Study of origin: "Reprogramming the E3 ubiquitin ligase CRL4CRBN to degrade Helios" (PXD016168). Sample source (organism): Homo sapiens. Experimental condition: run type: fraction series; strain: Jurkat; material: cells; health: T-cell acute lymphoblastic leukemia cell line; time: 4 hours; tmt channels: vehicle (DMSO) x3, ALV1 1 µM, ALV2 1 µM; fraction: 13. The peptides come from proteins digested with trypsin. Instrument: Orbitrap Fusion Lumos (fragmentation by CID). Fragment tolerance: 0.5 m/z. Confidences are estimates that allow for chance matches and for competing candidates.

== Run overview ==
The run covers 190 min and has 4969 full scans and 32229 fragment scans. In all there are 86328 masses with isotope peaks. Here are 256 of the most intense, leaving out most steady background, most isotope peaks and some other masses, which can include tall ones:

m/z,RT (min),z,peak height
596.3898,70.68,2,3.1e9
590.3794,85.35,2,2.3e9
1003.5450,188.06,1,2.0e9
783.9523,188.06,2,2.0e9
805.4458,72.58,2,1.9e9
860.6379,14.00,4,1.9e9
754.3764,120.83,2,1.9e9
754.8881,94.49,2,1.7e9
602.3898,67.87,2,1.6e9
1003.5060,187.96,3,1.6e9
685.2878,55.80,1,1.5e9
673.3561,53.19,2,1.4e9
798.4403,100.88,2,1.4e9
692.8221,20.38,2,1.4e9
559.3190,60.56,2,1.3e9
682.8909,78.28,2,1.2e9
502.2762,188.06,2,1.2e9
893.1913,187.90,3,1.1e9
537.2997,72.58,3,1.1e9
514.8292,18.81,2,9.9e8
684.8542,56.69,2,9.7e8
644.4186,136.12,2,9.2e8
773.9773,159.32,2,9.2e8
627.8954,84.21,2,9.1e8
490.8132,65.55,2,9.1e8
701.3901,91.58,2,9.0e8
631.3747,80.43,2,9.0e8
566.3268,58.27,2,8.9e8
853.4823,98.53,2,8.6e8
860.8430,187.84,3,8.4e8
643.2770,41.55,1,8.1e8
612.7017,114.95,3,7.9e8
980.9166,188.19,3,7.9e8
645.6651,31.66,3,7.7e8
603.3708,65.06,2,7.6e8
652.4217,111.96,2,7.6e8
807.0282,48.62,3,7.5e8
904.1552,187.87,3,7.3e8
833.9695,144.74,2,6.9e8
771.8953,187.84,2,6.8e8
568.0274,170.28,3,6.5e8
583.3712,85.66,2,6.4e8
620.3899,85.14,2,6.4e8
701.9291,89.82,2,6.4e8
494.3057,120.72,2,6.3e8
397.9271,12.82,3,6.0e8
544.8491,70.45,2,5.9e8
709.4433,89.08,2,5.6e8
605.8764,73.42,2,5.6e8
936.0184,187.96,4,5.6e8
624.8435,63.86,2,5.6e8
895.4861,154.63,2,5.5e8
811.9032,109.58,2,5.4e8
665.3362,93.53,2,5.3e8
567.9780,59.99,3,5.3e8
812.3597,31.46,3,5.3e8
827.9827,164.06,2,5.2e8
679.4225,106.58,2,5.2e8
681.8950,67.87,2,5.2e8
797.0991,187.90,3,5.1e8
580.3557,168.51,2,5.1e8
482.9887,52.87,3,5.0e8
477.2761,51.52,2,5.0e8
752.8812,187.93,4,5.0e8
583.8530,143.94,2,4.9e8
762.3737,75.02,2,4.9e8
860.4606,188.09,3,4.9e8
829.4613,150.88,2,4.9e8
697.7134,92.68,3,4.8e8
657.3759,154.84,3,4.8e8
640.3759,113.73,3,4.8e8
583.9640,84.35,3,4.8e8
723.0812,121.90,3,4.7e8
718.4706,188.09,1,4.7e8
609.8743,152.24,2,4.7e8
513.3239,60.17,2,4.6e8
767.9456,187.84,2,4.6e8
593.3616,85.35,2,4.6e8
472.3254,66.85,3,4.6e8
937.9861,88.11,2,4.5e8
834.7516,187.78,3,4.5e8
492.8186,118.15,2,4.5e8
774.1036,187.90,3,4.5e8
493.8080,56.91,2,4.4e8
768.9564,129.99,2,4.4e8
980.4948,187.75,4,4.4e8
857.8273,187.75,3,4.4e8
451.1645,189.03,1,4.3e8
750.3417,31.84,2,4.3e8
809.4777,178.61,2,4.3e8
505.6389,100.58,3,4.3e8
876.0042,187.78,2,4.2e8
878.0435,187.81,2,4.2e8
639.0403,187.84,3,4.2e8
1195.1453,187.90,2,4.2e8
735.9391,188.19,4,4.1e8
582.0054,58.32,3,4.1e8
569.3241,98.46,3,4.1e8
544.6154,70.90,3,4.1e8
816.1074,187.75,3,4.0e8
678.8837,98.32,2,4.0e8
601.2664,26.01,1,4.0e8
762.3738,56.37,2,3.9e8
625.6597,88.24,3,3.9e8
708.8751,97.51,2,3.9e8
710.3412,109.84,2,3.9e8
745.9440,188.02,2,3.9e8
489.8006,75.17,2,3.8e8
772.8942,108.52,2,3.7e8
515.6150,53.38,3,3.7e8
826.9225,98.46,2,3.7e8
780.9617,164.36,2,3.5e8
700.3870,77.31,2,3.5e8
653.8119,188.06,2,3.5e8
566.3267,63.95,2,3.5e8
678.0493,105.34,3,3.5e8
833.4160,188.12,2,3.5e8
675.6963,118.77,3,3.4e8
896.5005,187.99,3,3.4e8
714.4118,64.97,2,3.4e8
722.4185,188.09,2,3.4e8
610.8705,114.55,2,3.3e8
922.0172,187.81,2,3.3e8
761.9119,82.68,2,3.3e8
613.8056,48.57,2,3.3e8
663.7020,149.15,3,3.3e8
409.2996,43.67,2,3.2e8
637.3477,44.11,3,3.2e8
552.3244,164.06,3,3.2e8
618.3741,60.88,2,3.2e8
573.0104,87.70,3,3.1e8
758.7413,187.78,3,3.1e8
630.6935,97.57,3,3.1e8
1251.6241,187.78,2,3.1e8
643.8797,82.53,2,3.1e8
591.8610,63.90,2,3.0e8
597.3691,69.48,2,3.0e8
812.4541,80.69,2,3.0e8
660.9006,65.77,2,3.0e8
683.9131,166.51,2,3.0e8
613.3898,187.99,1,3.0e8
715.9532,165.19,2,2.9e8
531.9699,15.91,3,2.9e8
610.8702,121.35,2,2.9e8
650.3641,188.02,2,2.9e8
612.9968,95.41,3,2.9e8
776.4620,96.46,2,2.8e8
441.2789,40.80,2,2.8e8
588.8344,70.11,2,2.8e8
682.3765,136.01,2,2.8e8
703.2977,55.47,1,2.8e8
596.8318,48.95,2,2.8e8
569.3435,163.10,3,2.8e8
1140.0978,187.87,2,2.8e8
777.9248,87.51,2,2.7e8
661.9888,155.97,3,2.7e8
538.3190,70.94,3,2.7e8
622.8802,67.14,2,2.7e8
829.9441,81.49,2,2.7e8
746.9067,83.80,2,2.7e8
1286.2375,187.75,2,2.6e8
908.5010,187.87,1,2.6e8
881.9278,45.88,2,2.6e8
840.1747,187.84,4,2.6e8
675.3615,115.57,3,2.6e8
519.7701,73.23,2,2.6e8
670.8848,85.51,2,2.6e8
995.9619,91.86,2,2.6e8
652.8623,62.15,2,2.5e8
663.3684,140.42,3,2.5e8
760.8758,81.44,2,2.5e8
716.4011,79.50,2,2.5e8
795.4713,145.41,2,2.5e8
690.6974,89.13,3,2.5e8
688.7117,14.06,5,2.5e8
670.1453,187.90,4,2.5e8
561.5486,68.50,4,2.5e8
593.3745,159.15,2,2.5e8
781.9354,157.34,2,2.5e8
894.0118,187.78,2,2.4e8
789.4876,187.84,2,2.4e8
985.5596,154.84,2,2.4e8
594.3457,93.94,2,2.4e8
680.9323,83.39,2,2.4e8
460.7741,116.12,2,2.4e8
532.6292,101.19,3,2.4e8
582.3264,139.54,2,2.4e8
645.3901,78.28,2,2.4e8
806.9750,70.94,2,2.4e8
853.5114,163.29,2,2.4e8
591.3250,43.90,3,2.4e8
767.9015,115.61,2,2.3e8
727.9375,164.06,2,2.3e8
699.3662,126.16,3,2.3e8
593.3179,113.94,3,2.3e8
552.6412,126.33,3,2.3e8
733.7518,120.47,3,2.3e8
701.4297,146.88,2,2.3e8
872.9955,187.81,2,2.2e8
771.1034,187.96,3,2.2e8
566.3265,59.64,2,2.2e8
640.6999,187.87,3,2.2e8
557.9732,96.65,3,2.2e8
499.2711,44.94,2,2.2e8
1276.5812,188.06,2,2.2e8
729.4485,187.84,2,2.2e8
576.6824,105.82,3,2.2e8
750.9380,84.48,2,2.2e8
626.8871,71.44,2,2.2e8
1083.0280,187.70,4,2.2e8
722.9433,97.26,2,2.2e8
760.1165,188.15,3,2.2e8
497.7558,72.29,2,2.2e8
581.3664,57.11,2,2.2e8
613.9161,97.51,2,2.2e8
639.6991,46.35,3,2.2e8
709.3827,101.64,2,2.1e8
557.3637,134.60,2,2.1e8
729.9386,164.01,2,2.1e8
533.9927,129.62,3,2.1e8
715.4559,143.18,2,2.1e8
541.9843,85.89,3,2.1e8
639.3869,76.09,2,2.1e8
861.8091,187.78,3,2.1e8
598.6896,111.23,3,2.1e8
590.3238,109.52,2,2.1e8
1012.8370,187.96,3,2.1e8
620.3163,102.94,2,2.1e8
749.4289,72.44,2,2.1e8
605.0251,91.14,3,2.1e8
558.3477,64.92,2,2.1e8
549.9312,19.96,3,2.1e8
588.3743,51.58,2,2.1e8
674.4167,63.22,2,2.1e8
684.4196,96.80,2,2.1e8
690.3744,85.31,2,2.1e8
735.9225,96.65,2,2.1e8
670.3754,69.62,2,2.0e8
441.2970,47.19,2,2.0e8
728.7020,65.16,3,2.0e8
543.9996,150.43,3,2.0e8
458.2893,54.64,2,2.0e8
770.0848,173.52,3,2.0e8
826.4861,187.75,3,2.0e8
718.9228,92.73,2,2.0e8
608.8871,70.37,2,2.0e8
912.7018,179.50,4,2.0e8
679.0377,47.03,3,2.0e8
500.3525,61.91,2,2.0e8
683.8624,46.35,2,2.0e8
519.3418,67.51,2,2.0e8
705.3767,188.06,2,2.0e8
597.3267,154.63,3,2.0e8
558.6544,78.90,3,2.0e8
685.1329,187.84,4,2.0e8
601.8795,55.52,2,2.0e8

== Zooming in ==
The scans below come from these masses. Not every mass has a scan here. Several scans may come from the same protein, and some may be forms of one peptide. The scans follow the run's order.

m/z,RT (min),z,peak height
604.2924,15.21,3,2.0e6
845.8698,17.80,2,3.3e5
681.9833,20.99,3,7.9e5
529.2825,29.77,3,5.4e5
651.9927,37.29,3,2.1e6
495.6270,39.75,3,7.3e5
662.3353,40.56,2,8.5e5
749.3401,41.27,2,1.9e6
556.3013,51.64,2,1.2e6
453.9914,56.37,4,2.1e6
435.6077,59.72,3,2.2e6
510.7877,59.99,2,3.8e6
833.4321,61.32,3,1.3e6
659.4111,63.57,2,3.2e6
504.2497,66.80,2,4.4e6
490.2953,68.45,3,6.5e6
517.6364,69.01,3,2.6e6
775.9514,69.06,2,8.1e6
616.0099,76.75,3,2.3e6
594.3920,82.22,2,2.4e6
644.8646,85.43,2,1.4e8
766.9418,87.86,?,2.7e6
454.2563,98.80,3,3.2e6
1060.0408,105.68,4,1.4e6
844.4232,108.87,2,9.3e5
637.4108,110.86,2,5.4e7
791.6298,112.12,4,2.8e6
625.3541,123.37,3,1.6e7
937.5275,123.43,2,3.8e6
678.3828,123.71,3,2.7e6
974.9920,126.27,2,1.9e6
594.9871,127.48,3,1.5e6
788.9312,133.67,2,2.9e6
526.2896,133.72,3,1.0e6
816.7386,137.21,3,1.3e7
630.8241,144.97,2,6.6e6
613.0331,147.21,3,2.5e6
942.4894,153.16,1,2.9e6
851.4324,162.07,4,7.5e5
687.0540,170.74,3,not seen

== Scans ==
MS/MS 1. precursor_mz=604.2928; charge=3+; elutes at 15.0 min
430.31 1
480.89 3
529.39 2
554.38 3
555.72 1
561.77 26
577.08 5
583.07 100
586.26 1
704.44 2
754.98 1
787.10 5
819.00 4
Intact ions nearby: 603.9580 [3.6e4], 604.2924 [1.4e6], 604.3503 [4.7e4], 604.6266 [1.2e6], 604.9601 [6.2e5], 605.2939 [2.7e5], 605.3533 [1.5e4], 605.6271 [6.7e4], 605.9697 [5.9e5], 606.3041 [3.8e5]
Leading candidate: [TMT6plex]-REGTGTEM[Oxidation]PM[Oxidation]IGDR
Estimated confidence: 60%
Peak assignments:
ion	m/z
b7(2+)	480.89
b13(2+)	819.00

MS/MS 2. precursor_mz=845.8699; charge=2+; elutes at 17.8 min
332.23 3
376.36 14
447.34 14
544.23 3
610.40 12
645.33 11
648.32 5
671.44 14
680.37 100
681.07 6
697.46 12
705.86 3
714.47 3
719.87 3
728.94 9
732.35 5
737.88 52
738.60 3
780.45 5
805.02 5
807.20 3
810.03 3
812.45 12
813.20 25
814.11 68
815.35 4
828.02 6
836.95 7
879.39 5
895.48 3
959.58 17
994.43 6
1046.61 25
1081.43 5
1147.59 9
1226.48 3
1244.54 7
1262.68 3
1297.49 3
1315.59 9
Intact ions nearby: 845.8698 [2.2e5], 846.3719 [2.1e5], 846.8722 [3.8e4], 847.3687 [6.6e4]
Leading candidate: SEDPDTSM[Oxidation]DSYAK[TMT6plex]
Estimated confidence: 99%
Peak assignments:
ion	m/z
b3	332.23
y1	376.36
y2	447.34
b5	544.23
y3	610.40
b6	645.33
y10-18(2+)	671.44
y10(2+)	680.37
y4	697.46
b7-18	714.47
y11-18(2+)	728.94
b7	732.35
y11(2+)	737.88
y5	812.45
precursor-18(2+)	836.95
b8	879.39
y6	959.58
b9	994.43
y7	1046.61
b10	1081.43
y8	1147.59
b11-18	1226.48
b11	1244.54
y9	1262.68
b12-18	1297.49
b12	1315.59

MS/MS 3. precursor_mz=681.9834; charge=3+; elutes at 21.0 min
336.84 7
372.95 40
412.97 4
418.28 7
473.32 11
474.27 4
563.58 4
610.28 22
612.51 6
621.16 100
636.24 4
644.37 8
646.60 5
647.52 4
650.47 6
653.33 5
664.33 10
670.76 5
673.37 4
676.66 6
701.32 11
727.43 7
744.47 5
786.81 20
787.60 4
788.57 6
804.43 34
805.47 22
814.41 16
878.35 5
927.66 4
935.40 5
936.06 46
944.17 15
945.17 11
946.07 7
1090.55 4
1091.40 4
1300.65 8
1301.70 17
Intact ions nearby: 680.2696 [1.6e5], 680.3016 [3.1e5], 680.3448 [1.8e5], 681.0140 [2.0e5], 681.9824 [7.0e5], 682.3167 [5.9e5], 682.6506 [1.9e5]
Leading candidate: [TMT6plex]-AGDRDPLGNDC[Carbamidomethyl]PEQDR
Estimated confidence: 99%
Peak assignments:
ion	m/z
b5(2+)	372.95
y3	418.28
b3	473.32
b3 M+1	474.27
b9(2+)	563.58
b10(2+)	621.16
y5	644.37
b11(2+)	701.32
b5-17	727.43
b5	744.47
y13(2+)	786.81
y6	804.43
y6 M+1	805.47
b15(2+)	935.40
y9	1090.55
y11	1300.65

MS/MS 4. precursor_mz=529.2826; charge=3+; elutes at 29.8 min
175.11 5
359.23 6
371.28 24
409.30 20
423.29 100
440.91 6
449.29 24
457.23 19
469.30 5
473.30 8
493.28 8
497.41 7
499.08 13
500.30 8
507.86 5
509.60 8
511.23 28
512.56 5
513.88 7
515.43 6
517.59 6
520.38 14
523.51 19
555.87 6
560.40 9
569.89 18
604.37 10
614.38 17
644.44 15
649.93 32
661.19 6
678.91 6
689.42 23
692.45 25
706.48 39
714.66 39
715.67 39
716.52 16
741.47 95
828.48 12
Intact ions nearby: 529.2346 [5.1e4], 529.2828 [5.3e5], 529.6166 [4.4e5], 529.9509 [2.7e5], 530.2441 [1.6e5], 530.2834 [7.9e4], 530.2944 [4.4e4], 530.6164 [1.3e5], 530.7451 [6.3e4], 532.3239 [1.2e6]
Leading candidate: [TMT6plex]-ENSERPPVC[Carbamidomethyl]LR
Estimated confidence: 99%
Peak assignments:
ion	m/z
y1	175.11
b1	359.23
y6(2+)	371.28
b5(2+)	423.29
y7(2+)	449.29
b2	473.30
y8(2+)	513.88
b7(2+)	520.38
precursor-18(3+)	523.51
b3	560.40
b8(2+)	569.89
y10(2+)	614.38
y5	644.44
b9(2+)	649.93
b4	689.42
b10(2+)	706.48
y6	741.47

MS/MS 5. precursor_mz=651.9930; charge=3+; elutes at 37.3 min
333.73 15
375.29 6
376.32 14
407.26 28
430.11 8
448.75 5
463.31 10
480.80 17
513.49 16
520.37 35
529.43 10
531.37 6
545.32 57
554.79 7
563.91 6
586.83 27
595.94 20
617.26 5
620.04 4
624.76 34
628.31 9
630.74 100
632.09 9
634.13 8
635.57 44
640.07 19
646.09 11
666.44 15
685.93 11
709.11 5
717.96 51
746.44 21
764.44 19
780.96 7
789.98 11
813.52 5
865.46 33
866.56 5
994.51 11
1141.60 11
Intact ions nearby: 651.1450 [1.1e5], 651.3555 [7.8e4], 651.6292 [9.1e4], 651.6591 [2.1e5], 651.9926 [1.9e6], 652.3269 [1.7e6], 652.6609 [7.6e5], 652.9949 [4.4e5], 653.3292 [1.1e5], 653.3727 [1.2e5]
Leading candidate: [TMT6plex]-AVEHM[Oxidation]FETEDGSK[TMT6plex]
Estimated confidence: 99%
Peak assignments:
ion	m/z
b4(2+)	333.73
y1	376.32
b5(2+)	407.26
y2	463.31
b6(2+)	480.80
y3	520.37
b3	529.43
b7(2+)	545.32
b8-18(2+)	586.83
b8(2+)	595.94
y4-18	617.26
y4	635.57
precursor-18(3+)	646.09
b4	666.44
b10(2+)	717.96
b11(2+) or y5-18	746.44
y5	764.44
b12-18(2+)	780.96
b12(2+)	789.98
b5	813.52
y6	865.46
y6 M+1	866.56
y7	994.51
y8	1141.60

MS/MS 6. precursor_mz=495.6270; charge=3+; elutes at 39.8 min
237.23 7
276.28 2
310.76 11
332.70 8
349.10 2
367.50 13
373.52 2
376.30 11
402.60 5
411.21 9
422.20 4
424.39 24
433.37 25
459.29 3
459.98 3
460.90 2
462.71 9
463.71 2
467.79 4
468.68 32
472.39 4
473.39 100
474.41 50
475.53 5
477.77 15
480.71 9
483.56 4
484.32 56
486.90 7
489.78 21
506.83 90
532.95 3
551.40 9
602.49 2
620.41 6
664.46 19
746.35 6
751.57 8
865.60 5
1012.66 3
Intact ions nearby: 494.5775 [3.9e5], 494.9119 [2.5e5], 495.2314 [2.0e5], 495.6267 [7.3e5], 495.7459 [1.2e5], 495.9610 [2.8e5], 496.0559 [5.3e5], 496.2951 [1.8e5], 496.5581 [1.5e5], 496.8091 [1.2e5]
Leading candidate: [TMT6plex]-HIALSNM[Oxidation]PK[TMT6plex]
Estimated confidence: 99%
Peak assignments:
ion	m/z
y2(2+)	237.23
b3(2+)	276.28
y3(2+)	310.76
b4(2+)	332.70
b5-18(2+) or y4(2+)	367.50
y1	376.30
y5(2+)	411.21
b6-18(2+)	424.39
b6(2+)	433.37
y6(2+)	467.79
y2	473.39
precursor-18(3+)	489.78
b7(2+)	506.83
b3	551.40
y3-18	602.49
y3	620.41
b4	664.46
b5	751.57
b6	865.60
b7	1012.66

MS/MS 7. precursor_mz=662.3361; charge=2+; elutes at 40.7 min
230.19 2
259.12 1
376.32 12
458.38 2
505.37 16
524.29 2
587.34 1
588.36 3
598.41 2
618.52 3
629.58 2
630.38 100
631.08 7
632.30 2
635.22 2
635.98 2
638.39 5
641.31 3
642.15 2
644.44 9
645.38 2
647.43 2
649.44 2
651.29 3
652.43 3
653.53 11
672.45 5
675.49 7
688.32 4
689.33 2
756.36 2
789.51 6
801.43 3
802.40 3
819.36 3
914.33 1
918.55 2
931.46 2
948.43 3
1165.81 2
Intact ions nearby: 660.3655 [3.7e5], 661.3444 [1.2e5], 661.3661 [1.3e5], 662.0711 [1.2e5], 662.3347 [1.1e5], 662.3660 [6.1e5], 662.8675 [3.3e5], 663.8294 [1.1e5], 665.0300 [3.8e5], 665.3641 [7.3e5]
Leading candidate: EFEENGLEK[TMT6plex]
Estimated confidence: 99%
Peak assignments:
ion	m/z
b2-18	259.12
y1	376.32
y2	505.37
y7(2+)	524.29
y3	618.52
precursor-18(2+)	653.53
y4	675.49
b6-18	688.32
y5	789.51
b7-18	801.43
b7	819.36
y6	918.55
b8-17	931.46
b8	948.43

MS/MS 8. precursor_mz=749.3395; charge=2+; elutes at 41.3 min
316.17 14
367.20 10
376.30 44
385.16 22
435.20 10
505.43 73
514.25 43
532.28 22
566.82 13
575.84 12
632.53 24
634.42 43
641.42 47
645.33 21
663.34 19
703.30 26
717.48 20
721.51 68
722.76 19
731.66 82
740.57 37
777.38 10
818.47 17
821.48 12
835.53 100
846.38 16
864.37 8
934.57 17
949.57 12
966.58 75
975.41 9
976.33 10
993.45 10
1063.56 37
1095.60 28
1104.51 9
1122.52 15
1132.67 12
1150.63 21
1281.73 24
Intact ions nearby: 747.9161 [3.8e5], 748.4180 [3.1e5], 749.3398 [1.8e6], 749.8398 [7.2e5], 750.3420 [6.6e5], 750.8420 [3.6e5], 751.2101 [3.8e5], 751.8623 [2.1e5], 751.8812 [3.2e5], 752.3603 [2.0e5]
Leading candidate: ESWEMNSEEK[TMT6plex]
Estimated confidence: 99%
Peak assignments:
ion	m/z
y1	376.30
b3-18	385.16
y2	505.43
b4-18	514.25
b4	532.28
y8-18(2+)	632.53
y3	634.42
y8(2+)	641.42
b5-18	645.33
b5	663.34
y4	721.51
precursor-18(2+)	740.57
b6	777.38
y5-17	818.47
y5	835.53
b7-18	846.38
b7	864.37
y6-17	949.57
y6	966.58
b8-18	975.41
b8-17	976.33
b8	993.45
y7	1095.60
b9-18	1104.51
b9	1122.52
y8	1281.73

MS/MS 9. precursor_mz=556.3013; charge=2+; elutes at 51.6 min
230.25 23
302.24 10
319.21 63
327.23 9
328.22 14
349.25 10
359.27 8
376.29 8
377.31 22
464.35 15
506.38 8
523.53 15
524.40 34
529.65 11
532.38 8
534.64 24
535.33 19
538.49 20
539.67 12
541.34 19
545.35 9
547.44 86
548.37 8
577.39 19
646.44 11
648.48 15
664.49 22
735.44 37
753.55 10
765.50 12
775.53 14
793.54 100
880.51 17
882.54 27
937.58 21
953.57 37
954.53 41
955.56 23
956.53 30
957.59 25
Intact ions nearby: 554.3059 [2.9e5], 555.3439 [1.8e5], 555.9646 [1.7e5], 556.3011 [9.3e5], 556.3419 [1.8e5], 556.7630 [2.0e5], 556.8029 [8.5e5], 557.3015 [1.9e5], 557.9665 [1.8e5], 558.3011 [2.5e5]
Leading candidate: [TMT6plex]-FSLSESGR
Estimated confidence: 99%
Peak assignments:
ion	m/z
y3-17	302.24
y3	319.21
a1	349.25
y7-18(2+)	359.27
b1	377.31
b2	464.35
y5	535.33
precursor-18(2+)	547.44
b3	577.39
b4-18	646.44
y6	648.48
b4	664.49
y7	735.44
a5	765.50
b5-18	775.53
b5	793.54
b6	880.51
b7	937.58

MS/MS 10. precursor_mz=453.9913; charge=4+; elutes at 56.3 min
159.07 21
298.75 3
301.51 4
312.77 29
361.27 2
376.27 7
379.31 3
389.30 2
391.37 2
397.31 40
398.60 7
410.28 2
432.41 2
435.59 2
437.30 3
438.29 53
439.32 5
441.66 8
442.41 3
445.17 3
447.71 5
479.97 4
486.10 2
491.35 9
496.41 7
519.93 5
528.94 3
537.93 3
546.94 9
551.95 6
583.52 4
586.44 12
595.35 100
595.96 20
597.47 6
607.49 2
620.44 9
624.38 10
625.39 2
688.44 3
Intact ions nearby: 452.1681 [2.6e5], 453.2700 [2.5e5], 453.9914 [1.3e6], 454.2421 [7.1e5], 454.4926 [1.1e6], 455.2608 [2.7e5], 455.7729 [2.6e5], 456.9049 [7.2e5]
Leading candidate: [TMT6plex]-AHWPTSFHEDK[TMT6plex]
Estimated confidence: 99%
Peak assignments:
ion	m/z
imm W	159.07
b3(2+)	312.77
b4(2+)	361.27
y1	376.27
y4(2+)	379.31
y8(3+)	397.31
a2	410.28
b2	438.29
b2 M+1	439.32
b9(3+)	441.66
y2	491.35
y6(2+)	496.41
b7(2+)	528.94
y7(2+)	546.94
y8-18(2+)	586.44
y8(2+)	595.35
b8(2+)	597.47
y3	620.44
b3	624.38
b3 M+1	625.39
y9(2+)	688.44

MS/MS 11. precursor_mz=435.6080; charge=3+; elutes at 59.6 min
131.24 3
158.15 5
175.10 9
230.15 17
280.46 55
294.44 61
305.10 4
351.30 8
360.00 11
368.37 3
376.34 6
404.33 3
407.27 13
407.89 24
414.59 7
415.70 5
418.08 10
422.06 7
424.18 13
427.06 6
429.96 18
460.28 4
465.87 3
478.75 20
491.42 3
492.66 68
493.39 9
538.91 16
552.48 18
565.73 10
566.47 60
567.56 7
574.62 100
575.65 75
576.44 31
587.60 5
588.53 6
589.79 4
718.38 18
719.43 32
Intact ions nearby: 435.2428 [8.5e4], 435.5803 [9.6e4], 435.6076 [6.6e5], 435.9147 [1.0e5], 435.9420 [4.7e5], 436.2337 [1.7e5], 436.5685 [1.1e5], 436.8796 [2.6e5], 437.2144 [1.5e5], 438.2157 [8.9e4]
Leading candidate: [TMT6plex]-K[TMT6plex]PEGLFR
Estimated confidence: 25%
Peak assignments:
ion	m/z
y1-17	158.15
y1	175.10
b1(2+)	294.44
y2-17	305.10
y6(2+)	360.00
b3(2+)	407.27
precursor-18(3+)	429.96
b5(2+)	492.66
b6(2+)	565.73
b1	587.60
y6	718.38

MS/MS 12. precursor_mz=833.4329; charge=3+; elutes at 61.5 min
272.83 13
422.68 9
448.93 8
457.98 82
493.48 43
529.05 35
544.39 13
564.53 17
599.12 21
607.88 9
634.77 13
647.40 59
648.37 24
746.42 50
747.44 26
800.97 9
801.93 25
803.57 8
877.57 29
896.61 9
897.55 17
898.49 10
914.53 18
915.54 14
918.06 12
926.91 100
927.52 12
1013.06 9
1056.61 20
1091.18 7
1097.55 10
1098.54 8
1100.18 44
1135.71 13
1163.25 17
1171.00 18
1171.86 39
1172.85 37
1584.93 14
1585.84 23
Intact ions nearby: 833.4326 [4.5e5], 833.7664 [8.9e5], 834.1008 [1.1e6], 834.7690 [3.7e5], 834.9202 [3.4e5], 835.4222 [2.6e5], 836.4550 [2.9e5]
Leading candidate: [TMT6plex]-ASSGDVPAAAASAVAEPASDVNRR
Estimated confidence: 90%
Peak assignments:
ion	m/z
y4(2+)	272.83
b9(2+)	493.48
y16(3+) or b10(2+)	529.05
y4	544.39
b11(2+)	564.53
b12-18(2+)	599.12
b12(2+)	607.88
b5	647.40
b5 M+1	648.37
y6 or b6	746.42
b8-18 or y8-18	896.61
y8-17	897.55
y8-17 M+1	898.49
y8 or b8	914.53
y19(2+)	926.91
b10	1056.61
y10-17	1097.55
y10-17 M+1	1098.54
y16 or b16	1584.93

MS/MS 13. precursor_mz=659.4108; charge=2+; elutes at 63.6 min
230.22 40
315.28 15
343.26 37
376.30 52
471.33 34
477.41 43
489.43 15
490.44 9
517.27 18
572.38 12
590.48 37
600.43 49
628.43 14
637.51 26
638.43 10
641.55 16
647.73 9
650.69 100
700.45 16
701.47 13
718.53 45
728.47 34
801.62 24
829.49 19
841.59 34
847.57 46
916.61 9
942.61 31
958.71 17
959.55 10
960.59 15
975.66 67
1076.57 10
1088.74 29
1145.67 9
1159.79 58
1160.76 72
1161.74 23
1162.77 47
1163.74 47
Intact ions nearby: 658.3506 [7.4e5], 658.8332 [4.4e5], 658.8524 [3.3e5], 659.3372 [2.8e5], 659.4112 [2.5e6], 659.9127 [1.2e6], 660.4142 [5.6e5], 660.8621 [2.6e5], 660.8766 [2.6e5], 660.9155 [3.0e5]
Leading candidate: [TMT6plex]-IQEQITK[TMT6plex]
Estimated confidence: 60%
Runners-up: [TMT6plex]-LQEQLTK[TMT6plex], 40%
Peak assignments under the best match:
ion	m/z
a1	315.28
b1	343.26
y1	376.30
b2	471.33
y2	477.41
a3	572.38
y3	590.48
b3	600.43
precursor-18(2+)	650.69
a4 or y4-18	700.45
y4	718.53
b4	728.47
y5-18	829.49
b5	841.59
y5	847.57
b6	942.61
y6	975.66

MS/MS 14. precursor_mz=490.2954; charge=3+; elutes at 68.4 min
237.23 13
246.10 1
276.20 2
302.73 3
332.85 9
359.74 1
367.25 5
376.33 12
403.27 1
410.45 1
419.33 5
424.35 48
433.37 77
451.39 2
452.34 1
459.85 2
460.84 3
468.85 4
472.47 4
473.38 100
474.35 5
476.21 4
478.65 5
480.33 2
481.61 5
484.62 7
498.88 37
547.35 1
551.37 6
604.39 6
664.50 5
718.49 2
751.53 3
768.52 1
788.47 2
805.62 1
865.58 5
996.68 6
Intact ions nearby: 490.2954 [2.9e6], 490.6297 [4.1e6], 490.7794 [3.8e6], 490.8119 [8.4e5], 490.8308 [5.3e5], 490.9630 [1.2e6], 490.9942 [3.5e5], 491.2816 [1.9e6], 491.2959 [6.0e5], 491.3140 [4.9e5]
Compared with scan 6, this peptide measures about 15.99 Da lighter. The peaks in common include that scan's b4, b4(2+), b5, b6, b6(2+), y1, y2 and y2(2+). Shifted by that mass, divided by the ion's charge: that scan's b7 to 996.68, b7(2+) to 498.88, y3 to 604.39, y3(2+) to 302.73.
Leading candidate: [TMT6plex]-HIALSNMPK[TMT6plex]
Estimated confidence: 99%
Peak assignments:
ion	m/z
y2(2+)	237.23
y3(2+)	302.73
b4(2+)	332.85
b1	367.25
y1	376.33
b6-18(2+)	424.35
b6(2+)	433.37
y2	473.38
y2 M+1	474.35
b2	480.33
b7(2+)	498.88
b3	551.37
y3	604.39
b4	664.50
y4	718.49
b5	751.53
b6	865.58
b7	996.68

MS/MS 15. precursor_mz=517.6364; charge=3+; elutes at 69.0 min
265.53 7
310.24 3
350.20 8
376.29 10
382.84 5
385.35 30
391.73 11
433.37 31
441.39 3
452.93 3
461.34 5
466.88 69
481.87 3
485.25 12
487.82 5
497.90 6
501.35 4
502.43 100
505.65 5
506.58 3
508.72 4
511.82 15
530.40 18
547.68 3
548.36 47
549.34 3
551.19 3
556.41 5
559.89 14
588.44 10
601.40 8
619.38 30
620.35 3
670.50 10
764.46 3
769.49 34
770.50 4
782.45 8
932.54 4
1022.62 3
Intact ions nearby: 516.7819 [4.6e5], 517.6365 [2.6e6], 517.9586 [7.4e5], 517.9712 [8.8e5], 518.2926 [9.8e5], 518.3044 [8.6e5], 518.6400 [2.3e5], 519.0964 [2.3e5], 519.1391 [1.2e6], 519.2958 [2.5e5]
Leading candidate: [TMT6plex]-QVVNVYADGK[TMT6plex]
Estimated confidence: 99%
Peak assignments:
ion	m/z
y4(2+)	310.24
y1	376.29
y5-18(2+)	382.84
b5(2+)	385.35
y5(2+)	391.73
y2	433.37
y6(2+)	441.39
b6(2+)	466.88
b7(2+)	502.43
precursor-18(3+)	511.82
y3-18	530.40
y3	548.36
y3 M+1	549.34
b3	556.41
b8(2+)	559.89
b9(2+) or y9-18(2+)	588.44
y4-18	601.40
y4	619.38
y4 M+1	620.35
b4	670.50
y5-18	764.46
b5	769.49
b5 M+1	770.50
y5	782.45
b6	932.54

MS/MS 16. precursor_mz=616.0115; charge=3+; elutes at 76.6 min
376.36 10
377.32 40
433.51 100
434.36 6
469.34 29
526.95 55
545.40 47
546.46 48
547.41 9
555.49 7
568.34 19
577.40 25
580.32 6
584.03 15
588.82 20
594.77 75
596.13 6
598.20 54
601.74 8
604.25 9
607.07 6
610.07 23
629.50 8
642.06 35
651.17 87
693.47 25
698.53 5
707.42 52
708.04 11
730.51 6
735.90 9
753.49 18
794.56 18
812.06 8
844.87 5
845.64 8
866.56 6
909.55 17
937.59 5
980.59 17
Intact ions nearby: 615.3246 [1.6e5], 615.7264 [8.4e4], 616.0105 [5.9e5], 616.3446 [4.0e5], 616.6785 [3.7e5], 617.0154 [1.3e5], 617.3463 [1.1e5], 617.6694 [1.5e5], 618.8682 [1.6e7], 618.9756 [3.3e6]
Leading candidate: [TMT6plex]-ISDAHLADTM[Oxidation]IGK[TMT6plex]
Estimated confidence: 99%
Peak assignments:
ion	m/z
y1	376.36
b5(2+)	377.32
y2	433.51
y2 M+1	434.36
b7(2+)	469.34
b8(2+)	526.95
b3	545.40
y3	546.46
b9-18(2+)	568.34
b9(2+)	577.40
y9-18(2+)	607.07
precursor-18(3+)	610.07
b10-18(2+)	642.06
b10(2+)	651.17
y4	693.47
b11-18(2+)	698.53
b11(2+)	707.42
b12(2+)	735.90
b5	753.49
y5	794.56
b6	866.56
y6	909.55
b7	937.59
y7	980.59

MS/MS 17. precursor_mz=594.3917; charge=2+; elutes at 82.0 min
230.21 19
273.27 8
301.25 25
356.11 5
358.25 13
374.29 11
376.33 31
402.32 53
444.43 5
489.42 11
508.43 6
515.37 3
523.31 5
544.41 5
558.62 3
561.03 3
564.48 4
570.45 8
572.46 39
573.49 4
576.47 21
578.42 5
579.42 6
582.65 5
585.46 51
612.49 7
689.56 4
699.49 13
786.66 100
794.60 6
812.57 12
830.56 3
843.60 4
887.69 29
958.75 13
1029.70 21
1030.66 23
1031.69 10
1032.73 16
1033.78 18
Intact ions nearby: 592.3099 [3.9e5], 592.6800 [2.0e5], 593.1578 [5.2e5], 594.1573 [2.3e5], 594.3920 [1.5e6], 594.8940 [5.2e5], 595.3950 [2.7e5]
Leading candidate: [TMT6plex]-ATPLSIK[TMT6plex]
Estimated confidence: 99%
Peak assignments:
ion	m/z
a1	273.27
b1	301.25
y1-18	358.25
a2	374.29
y1	376.33
b2	402.32
y6(2+)	444.43
y2	489.42
y3	576.47
precursor-18(2+)	585.46
b4	612.49
y4	689.56
b5	699.49
y5	786.66
b6-18	794.60
b6	812.57
y6	887.69

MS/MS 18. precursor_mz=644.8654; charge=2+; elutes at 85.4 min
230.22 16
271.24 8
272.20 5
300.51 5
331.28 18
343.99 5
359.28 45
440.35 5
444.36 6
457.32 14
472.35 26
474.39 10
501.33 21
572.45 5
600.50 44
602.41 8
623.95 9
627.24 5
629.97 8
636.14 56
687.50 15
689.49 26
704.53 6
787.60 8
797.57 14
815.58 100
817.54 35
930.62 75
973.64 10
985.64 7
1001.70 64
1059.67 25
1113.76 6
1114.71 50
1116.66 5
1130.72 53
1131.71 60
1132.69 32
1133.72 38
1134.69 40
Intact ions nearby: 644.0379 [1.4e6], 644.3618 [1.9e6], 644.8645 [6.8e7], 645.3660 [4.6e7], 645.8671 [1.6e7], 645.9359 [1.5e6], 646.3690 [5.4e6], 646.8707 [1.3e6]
Leading candidate: [TMT6plex]-ELQSQWLR
Estimated confidence: 99%
Peak assignments:
ion	m/z
y2-17	271.24
a1	331.28
b1	359.28
a2	444.36
y3-17	457.32
b2	472.35
y3	474.39
a3	572.45
b3	600.50
y4	602.41
precursor-18(2+)	636.14
b4	687.50
y5	689.49
a5	787.60
b5-18	797.57
b5	815.58
y6	817.54
y7	930.62
a6	973.64
b6	1001.70
b7	1114.71

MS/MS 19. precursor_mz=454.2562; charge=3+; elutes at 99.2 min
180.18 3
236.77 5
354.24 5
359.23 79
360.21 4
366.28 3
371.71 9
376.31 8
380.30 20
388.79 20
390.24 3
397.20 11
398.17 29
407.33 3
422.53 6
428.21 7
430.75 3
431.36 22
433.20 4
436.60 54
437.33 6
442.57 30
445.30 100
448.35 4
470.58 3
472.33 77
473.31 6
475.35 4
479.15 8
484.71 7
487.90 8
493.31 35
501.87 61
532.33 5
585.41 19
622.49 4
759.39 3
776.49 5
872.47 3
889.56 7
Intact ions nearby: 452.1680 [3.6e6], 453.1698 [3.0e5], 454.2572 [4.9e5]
Leading candidate: [TMT6plex]-ELEEEITLR
Estimated confidence: 80%
Peak assignments:
ion	m/z
b1	359.23
b1 M+1	360.21
y6-18(2+)	371.71
y7(2+)	445.30
precursor-18(3+)	448.35
b2	472.33
b2 M+1	473.31
y8(2+)	501.87
y7-17	872.47
y7	889.56

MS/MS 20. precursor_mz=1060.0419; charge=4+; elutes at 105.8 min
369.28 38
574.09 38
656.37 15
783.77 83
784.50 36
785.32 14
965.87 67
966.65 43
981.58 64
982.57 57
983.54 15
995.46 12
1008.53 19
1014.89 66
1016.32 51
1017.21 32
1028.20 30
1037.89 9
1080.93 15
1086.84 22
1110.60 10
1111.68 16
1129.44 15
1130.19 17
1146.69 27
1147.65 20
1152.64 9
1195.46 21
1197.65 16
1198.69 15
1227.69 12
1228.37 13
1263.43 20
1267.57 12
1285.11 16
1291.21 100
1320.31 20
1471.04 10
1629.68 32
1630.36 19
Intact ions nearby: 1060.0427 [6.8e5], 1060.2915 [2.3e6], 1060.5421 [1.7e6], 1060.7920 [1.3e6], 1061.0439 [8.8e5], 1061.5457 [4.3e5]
Leading candidate: [TMT6plex]-GGPQPQHSQPPPQPPAVTPEPVALSSQTSEPVESEAPPR
Estimated confidence: 90%
Peak assignments:
ion	m/z
y3	369.28
b9(2+)	574.09
y6	656.37
b13(2+)	783.77
b17(2+)	965.87
y9	981.58
b18(2+)	1016.32
y10	1110.60
b20(2+)	1129.44
b9	1146.69
b9 M+1	1147.65
y11	1197.65
y11 M+1	1198.69

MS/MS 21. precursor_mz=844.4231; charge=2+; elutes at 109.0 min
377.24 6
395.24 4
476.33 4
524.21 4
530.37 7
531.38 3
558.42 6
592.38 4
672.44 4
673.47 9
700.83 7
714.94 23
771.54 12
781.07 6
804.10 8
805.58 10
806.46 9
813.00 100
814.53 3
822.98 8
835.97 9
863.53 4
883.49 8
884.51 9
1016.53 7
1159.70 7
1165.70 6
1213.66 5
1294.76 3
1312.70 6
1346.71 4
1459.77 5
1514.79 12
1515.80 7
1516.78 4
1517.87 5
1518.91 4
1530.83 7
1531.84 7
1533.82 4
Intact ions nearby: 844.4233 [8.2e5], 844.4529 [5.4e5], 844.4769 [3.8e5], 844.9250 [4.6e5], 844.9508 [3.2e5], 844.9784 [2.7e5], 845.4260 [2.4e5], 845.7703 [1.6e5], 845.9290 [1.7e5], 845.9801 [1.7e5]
Leading candidate: [TMT6plex]-FVTLDETEEGYR
Estimated confidence: 85%
Peak assignments:
ion	m/z
y3	395.24
b2	476.33
y4	524.21
b4-18	672.44
b4-17	673.47
b5	805.58
y7	883.49
y11-17	1294.76

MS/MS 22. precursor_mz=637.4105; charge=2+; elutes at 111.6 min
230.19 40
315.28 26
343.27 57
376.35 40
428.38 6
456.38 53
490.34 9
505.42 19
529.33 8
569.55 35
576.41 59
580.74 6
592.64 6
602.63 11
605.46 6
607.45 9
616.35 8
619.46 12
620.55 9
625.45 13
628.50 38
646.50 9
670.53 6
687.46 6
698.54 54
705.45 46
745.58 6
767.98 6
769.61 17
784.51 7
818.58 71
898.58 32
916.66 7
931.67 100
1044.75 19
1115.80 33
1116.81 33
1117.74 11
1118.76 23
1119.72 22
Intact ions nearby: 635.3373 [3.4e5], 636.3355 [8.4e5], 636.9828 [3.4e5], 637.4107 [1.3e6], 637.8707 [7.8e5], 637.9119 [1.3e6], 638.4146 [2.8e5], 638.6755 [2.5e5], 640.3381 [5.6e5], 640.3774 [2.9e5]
Leading candidate: [TMT6plex]-LLLEAEK[TMT6plex]
Estimated confidence: 60%
Runners-up: [TMT6plex]-IILEAEK[TMT6plex], 40%
Peak assignments under the best match:
ion	m/z
a1	315.28
b1	343.27
y1	376.35
a2	428.38
b2	456.38
y2	505.42
b3	569.55
y3	576.41
precursor-18(2+)	628.50
a4	670.53
y4-18	687.46
b4	698.54
y4	705.45
b5	769.61
y5	818.58
b6	898.58
y6	931.67

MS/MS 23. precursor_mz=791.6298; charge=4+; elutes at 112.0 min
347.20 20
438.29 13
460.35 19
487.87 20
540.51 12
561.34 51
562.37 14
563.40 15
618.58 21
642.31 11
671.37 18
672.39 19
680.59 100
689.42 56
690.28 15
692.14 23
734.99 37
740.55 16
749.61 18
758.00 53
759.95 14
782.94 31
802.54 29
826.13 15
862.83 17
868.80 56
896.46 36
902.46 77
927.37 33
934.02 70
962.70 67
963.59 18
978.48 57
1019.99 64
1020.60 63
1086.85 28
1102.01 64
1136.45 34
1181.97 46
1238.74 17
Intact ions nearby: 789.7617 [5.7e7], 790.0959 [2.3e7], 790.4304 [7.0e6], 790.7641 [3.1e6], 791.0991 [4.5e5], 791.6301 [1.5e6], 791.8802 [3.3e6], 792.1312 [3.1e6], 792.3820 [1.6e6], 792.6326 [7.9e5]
Leading candidate: [TMT6plex]-HPDGVASVSFRDPEEADYC[Carbamidomethyl]IQTLDGR
Estimated confidence: 99%
Peak assignments:
ion	m/z
y3	347.20
y4	460.35
b9(2+)	540.51
y5	561.34
y5 M+1	562.37
y9(2+)	563.40
b15(3+)	618.58
b16(3+)	642.31
y6-18	671.37
y6-17	672.39
b17(3+)	680.59
y6	689.42
y6 M+1	690.28
b11(2+)	692.14
b18(3+)	734.99
b12(2+)	749.61
y19(3+)	758.00
y7	802.54
b20(3+)	826.13
b21(3+)	868.80
b22(3+)	902.46
b16(2+)	962.70
b24(3+)	978.48
b17(2+)	1019.99
y18(2+)	1086.85
b18(2+)	1102.01
y19(2+)	1136.45
b19(2+)	1181.97

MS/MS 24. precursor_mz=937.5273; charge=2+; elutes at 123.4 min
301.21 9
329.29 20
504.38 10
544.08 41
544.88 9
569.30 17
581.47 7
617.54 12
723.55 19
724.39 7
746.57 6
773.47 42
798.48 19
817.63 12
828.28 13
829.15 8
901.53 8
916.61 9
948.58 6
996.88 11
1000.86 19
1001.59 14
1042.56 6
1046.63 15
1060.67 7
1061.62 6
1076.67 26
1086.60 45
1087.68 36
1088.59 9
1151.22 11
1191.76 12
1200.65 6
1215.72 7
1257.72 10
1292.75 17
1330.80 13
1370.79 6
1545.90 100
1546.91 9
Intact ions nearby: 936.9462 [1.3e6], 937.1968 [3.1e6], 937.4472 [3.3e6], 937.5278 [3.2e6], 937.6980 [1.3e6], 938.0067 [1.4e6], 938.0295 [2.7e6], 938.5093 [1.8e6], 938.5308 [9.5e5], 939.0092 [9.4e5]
Leading candidate: [TMT6plex]-VPGVTDC[Carbamidomethyl]VAEIQK[TMT6plex]
Estimated confidence: 99%
Peak assignments:
ion	m/z
a1	301.21
b1	329.29
y2	504.38
y3	617.54
y4	746.57
y12(2+)	773.47
b6	798.48
y5	817.63
y6	916.61
y7	1076.67
y8	1191.76
b10	1257.72
y9	1292.75
b11	1370.79
y12	1545.90
y12 M+1	1546.91

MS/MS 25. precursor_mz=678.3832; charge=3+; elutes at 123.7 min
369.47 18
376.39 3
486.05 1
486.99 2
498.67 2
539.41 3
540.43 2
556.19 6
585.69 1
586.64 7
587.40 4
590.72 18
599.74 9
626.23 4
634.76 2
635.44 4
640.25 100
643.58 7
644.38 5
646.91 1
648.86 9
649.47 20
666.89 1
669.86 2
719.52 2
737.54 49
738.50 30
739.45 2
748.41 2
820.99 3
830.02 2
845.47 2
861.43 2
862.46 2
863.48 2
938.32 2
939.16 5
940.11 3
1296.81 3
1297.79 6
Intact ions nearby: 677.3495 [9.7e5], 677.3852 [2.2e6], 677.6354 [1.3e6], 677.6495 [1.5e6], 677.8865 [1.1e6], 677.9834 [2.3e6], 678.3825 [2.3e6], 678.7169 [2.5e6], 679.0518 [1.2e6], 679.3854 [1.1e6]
Leading candidate: [TMT6plex]-HSSLIDIDSVPTYK[TMT6plex]
Estimated confidence: 99%
Peak assignments:
ion	m/z
y4(2+)	369.47
y1	376.39
y2	539.41
b9-18(2+)	590.72
b9(2+)	599.74
b10-18(2+) or y3	640.25
b10(2+)	648.86
y4	737.54
y4 M+1	738.50
b10	1296.81

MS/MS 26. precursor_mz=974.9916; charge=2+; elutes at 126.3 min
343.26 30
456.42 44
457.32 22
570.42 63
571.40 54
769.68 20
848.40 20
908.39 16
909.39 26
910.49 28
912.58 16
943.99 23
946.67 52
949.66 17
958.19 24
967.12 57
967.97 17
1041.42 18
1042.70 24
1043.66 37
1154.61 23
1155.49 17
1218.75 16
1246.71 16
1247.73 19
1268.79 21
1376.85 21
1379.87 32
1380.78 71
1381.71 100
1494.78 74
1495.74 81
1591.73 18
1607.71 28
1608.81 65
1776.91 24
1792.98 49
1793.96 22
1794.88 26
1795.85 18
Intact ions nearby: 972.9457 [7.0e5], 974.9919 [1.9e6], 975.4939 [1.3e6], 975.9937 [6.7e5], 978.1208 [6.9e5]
Leading candidate: [TMT6plex]-LINPENMGFEQSGQR
Estimated confidence: 90%
Peak assignments:
ion	m/z
b1	343.26
b2	456.42
b3	570.42
y8	908.39
b6	910.49
b7	1041.42
y12	1379.87

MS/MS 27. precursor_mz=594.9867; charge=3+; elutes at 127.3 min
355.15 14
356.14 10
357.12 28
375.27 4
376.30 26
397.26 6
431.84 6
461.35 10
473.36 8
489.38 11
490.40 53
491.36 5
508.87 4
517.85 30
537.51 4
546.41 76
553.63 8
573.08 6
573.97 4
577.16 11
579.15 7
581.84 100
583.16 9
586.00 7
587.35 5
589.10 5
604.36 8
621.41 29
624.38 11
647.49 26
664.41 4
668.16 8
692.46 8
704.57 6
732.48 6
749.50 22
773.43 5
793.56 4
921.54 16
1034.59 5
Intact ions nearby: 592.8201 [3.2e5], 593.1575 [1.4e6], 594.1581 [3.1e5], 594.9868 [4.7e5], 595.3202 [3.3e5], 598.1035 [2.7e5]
Leading candidate: [TMT6plex]-TDFAEQLGAMNK[TMT6plex]
Estimated confidence: 99%
Peak assignments:
ion	m/z
y5(2+)	375.27
y1	376.30
y6(2+)	431.84
b6(2+)	461.35
y2-17	473.36
y2	490.40
y2 M+1	491.36
b7-18(2+)	508.87
b7(2+)	517.85
b8-18(2+)	537.51
b8(2+)	546.41
b9(2+)	581.84
precursor-18(3+)	589.10
y3-17	604.36
y3	621.41
b10(2+)	647.49
b4	664.41
y4	692.46
b11(2+)	704.57
y5-17	732.48
y5	749.50
b5	793.56
b6	921.54
b7	1034.59

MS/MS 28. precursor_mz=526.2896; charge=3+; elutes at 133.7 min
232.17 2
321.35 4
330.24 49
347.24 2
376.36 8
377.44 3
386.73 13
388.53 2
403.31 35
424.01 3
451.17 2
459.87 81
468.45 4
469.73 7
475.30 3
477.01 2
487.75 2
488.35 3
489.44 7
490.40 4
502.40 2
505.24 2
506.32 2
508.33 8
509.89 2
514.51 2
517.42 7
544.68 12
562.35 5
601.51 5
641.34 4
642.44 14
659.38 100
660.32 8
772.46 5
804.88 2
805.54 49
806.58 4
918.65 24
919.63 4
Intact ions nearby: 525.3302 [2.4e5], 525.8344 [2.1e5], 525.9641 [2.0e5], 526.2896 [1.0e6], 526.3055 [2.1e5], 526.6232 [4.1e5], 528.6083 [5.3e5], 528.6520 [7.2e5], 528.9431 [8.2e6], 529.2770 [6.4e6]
Leading candidate: [TMT6plex]-DLALYLPSQDGR
Estimated confidence: 99%
Peak assignments:
ion	m/z
y2	232.17
y6(2+)	330.24
y3	347.24
y7(2+)	386.73
b5(2+)	403.31
b6(2+)	459.87
y8(2+)	468.45
y4	475.30
b7(2+)	508.33
y5	562.35
y6-18	641.34
b4	642.44
y6	659.38
y6 M+1	660.32
y7	772.46
b5	805.54
b5 M+1	806.58
b6	918.65
b6 M+1	919.63

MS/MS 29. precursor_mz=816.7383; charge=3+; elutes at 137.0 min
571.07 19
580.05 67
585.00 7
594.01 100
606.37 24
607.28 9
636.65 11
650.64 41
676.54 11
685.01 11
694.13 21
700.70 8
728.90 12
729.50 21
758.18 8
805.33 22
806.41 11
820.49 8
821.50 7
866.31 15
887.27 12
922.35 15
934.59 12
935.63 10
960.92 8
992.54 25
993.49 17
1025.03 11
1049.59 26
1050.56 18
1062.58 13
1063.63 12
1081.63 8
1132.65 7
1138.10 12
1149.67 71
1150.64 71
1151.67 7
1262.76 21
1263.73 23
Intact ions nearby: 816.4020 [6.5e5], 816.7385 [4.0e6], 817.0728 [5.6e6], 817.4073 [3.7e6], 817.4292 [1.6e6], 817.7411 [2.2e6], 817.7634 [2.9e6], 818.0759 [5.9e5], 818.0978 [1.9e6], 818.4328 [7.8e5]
Leading candidate: [TMT6plex]-NFDVDGDGHISQEEFQIIR
Estimated confidence: 99%
Peak assignments:
ion	m/z
b9-18(2+)	585.00
b9(2+)	594.01
b3	606.37
b3 M+1	607.28
b10(2+)	650.64
y5	676.54
b11-18(2+)	685.01
b11(2+)	694.13
y11(2+)	700.70
y12(2+)	728.90
b12(2+)	758.18
b5	820.49
b14(2+)	887.27
y16(2+)	922.35
y7	934.59
b15(2+)	960.92
b7	992.54
b7 M+1	993.49
b8	1049.59
b8 M+1	1050.56
y8	1062.58
y9-17	1132.65
y9	1149.67
y10	1262.76

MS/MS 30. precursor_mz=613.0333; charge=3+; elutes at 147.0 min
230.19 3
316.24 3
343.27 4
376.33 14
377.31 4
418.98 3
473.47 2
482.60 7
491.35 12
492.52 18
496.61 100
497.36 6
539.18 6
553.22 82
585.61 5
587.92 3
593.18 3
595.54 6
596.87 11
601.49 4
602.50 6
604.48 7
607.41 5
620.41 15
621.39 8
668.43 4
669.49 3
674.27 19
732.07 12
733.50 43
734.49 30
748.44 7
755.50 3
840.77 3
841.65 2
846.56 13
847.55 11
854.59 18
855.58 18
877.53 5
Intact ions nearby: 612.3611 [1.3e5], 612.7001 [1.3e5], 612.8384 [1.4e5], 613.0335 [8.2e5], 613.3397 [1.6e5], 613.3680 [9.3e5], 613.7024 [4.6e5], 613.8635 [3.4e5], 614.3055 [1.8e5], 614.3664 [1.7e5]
Leading candidate: [TMT6plex]-LPVESVHILEDK[TMT6plex]
Estimated confidence: 99%
Peak assignments:
ion	m/z
b1	343.27
y1	376.33
y1 M+1	377.31
y2	491.35
y6(2+)	492.52
b7(2+)	496.61
b8(2+)	553.22
y8(2+)	585.61
y3	620.41
y3 M+1	621.39
b4	668.43
b10(2+)	674.27
y4	733.50
b5	755.50
y5	846.56
b6	854.59

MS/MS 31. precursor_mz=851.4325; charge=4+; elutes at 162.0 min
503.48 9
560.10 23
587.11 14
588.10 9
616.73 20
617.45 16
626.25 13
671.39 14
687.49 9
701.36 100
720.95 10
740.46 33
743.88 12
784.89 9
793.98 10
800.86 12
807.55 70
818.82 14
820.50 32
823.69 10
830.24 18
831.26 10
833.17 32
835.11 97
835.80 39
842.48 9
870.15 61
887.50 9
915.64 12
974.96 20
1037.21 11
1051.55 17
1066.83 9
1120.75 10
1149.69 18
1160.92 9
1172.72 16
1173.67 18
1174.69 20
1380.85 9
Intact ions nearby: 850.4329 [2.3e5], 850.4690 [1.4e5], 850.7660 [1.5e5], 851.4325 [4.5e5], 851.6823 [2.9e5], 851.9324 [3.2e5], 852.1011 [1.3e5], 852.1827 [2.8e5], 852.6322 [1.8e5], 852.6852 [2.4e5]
Leading candidate: [TMT6plex]-TTGVVLDSGDGVTHAVPIYEGFAM[Oxidation]PHSIMR
Estimated confidence: 95%
Peak assignments:
ion	m/z
b5	687.49
y6	740.46
y20(3+)	743.88
b15(2+)	820.50
y23(3+)	830.24
y14(2+)	833.17
b16(2+)	870.15
y7	887.50
b7	915.64
b18(2+)	974.96
y18(2+)	1037.21
b21(2+)	1149.69
y21(2+)	1172.72
b10	1174.69
b25(2+)	1380.85

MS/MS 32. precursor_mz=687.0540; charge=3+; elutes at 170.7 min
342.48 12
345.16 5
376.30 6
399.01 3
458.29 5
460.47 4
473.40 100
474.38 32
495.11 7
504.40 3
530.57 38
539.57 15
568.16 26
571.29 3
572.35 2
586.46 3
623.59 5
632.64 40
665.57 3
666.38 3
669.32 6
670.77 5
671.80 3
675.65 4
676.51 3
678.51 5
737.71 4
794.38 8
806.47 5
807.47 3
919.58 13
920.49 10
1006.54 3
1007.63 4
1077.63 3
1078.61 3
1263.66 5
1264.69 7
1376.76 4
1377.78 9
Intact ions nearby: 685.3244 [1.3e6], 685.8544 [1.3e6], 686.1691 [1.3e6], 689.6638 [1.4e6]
Leading candidate: [TMT6plex]-NPDSYLSAGEIPLPK[TMT6plex]
Estimated confidence: 99%
Peak assignments:
ion	m/z
y4(2+)	342.48
y1	376.30
y5(2+)	399.01
y2	473.40
y2 M+1	474.38
b8-18(2+)	530.57
b8(2+)	539.57
b9(2+)	568.16
y3	586.46
b10(2+)	632.64
y4-18	665.57
b5	806.47
b6	919.58
b7	1006.54
b8	1077.63
b10	1263.66
b11	1376.76

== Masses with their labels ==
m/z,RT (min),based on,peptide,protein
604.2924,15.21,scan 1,[TMT6plex]-REGTGTEM[Oxidation]PM[Oxidation]IGDR (uncertain),"FKBP4, if the peptide is right"
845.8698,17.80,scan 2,SEDPDTSM[Oxidation]DSYAK[TMT6plex],CPT1A
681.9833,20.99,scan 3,[TMT6plex]-AGDRDPLGNDC[Carbamidomethyl]PEQDR,UBIAD1
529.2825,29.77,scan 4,[TMT6plex]-ENSERPPVC[Carbamidomethyl]LR,BRD1 (or a close relative)
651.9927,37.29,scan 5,[TMT6plex]-AVEHM[Oxidation]FETEDGSK[TMT6plex],SPIN1
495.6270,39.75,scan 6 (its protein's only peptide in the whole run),[TMT6plex]-HIALSNM[Oxidation]PK[TMT6plex],ERAP2 (rests on one peptide)
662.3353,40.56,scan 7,EFEENGLEK[TMT6plex],HTATSF1
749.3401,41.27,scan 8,ESWEMNSEEK[TMT6plex],FKBP4
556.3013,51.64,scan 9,[TMT6plex]-FSLSESGR,SACS
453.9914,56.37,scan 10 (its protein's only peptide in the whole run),[TMT6plex]-AHWPTSFHEDK[TMT6plex],ADAT3 (rests on one peptide)
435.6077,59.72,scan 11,[TMT6plex]-K[TMT6plex]PEGLFR (only a guess),"BUB1 (or a close relative), if the peptide is right"
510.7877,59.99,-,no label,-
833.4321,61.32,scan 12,[TMT6plex]-ASSGDVPAAAASAVAEPASDVNRR,BRD1
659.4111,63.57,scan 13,[TMT6plex]-IQEQITK[TMT6plex] (I or L uncertain),SYNE1 (or a close relative)
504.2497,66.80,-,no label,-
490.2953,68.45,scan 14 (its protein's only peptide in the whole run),[TMT6plex]-HIALSNMPK[TMT6plex],ERAP2 (rests on one peptide)
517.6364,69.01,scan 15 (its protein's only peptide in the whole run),[TMT6plex]-QVVNVYADGK[TMT6plex],BTN3A1 (or a close relative) (rests on one peptide)
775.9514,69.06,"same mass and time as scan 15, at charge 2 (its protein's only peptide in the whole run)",[TMT6plex]-QVVNVYADGK[TMT6plex],BTN3A1 (or a close relative) (rests on one peptide)
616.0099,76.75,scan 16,[TMT6plex]-ISDAHLADTM[Oxidation]IGK[TMT6plex],SPIN1
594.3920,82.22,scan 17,[TMT6plex]-ATPLSIK[TMT6plex],SACS
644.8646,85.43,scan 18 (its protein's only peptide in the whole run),[TMT6plex]-ELQSQWLR,ETNK1 (rests on one peptide)
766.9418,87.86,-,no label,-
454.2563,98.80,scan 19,[TMT6plex]-ELEEEITLR (uncertain),"ROCK2, if the peptide is right"
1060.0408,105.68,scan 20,[TMT6plex]-GGPQPQHSQPPPQPPAVTPEPVALSSQTSEPVESEAPPR,BAG6
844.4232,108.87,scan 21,[TMT6plex]-FVTLDETEEGYR,CPT1A
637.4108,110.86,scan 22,[TMT6plex]-LLLEAEK[TMT6plex] (I or L uncertain),ROCK2 (or a close relative)
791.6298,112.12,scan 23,[TMT6plex]-HPDGVASVSFRDPEEADYC[Carbamidomethyl]IQTLDGR,HTATSF1
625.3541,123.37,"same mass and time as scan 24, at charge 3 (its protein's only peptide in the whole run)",[TMT6plex]-VPGVTDC[Carbamidomethyl]VAEIQK[TMT6plex],BPTF (rests on one peptide)
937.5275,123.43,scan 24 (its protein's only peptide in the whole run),[TMT6plex]-VPGVTDC[Carbamidomethyl]VAEIQK[TMT6plex],BPTF (rests on one peptide)
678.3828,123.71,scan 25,[TMT6plex]-HSSLIDIDSVPTYK[TMT6plex],RASGRP2
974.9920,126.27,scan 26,[TMT6plex]-LINPENMGFEQSGQR,SACS
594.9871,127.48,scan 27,[TMT6plex]-TDFAEQLGAMNK[TMT6plex],SYNE1
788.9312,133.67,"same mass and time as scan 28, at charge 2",[TMT6plex]-DLALYLPSQDGR,SACS
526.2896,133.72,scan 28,[TMT6plex]-DLALYLPSQDGR,SACS
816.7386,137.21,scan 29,[TMT6plex]-NFDVDGDGHISQEEFQIIR,RASGRP2
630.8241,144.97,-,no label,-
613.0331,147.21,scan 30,[TMT6plex]-LPVESVHILEDK[TMT6plex],BUB1
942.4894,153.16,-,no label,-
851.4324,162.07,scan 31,[TMT6plex]-TTGVVLDSGDGVTHAVPIYEGFAM[Oxidation]PHSIMR,ACTR1A (or a close relative)
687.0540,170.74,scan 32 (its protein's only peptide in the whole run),[TMT6plex]-NPDSYLSAGEIPLPK[TMT6plex],GPR107 (rests on one peptide)

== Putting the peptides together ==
- Scans 2 and 21: 2 peptides of Carnitine O-palmitoyltransferase 1, liver isoform (CPT1A, P50416). These scans cover residues 417-441 of its 773 residues.
- Scans 4 and 12: 2 peptides of Isoform 2 of Bromodomain-containing protein 1 (BRD1, O95696-2). These scans cover residues 78-88 and 857-880 of its 1189 residues. 1 of the peptides could also come from a close relative.
- Scans 5 and 16: 2 peptides of Spindlin-1 (SPIN1, Q9Y657). These scans cover residues 123-148 of its 262 residues.
- Scans 7 and 23: 2 peptides of 17S U2 SnRNP complex component HTATSF1 (HTATSF1, O43719). These scans cover residues 310-335 and 564-572 of its 755 residues.
- Scans 9, 17, 26 and 28: 4 peptides of Sacsin (SACS, Q9NZJ4). These scans cover residues 1443-1457, 1832-1839, 3711-3717 and 3904-3915 of its 4579 residues.
- Scans 13 and 27: 2 peptides of Nesprin-1 (SYNE1, Q8NF91). These scans cover residues 2485-2491 and 6990-7001 of its 8797 residues. 1 of the peptides could also come from a close relative.
- Scans 25 and 29: 2 peptides of RAS guanyl-releasing protein 2 (RASGRP2, Q7LDG7). These scans cover residues 115-128 and 437-455 of its 609 residues.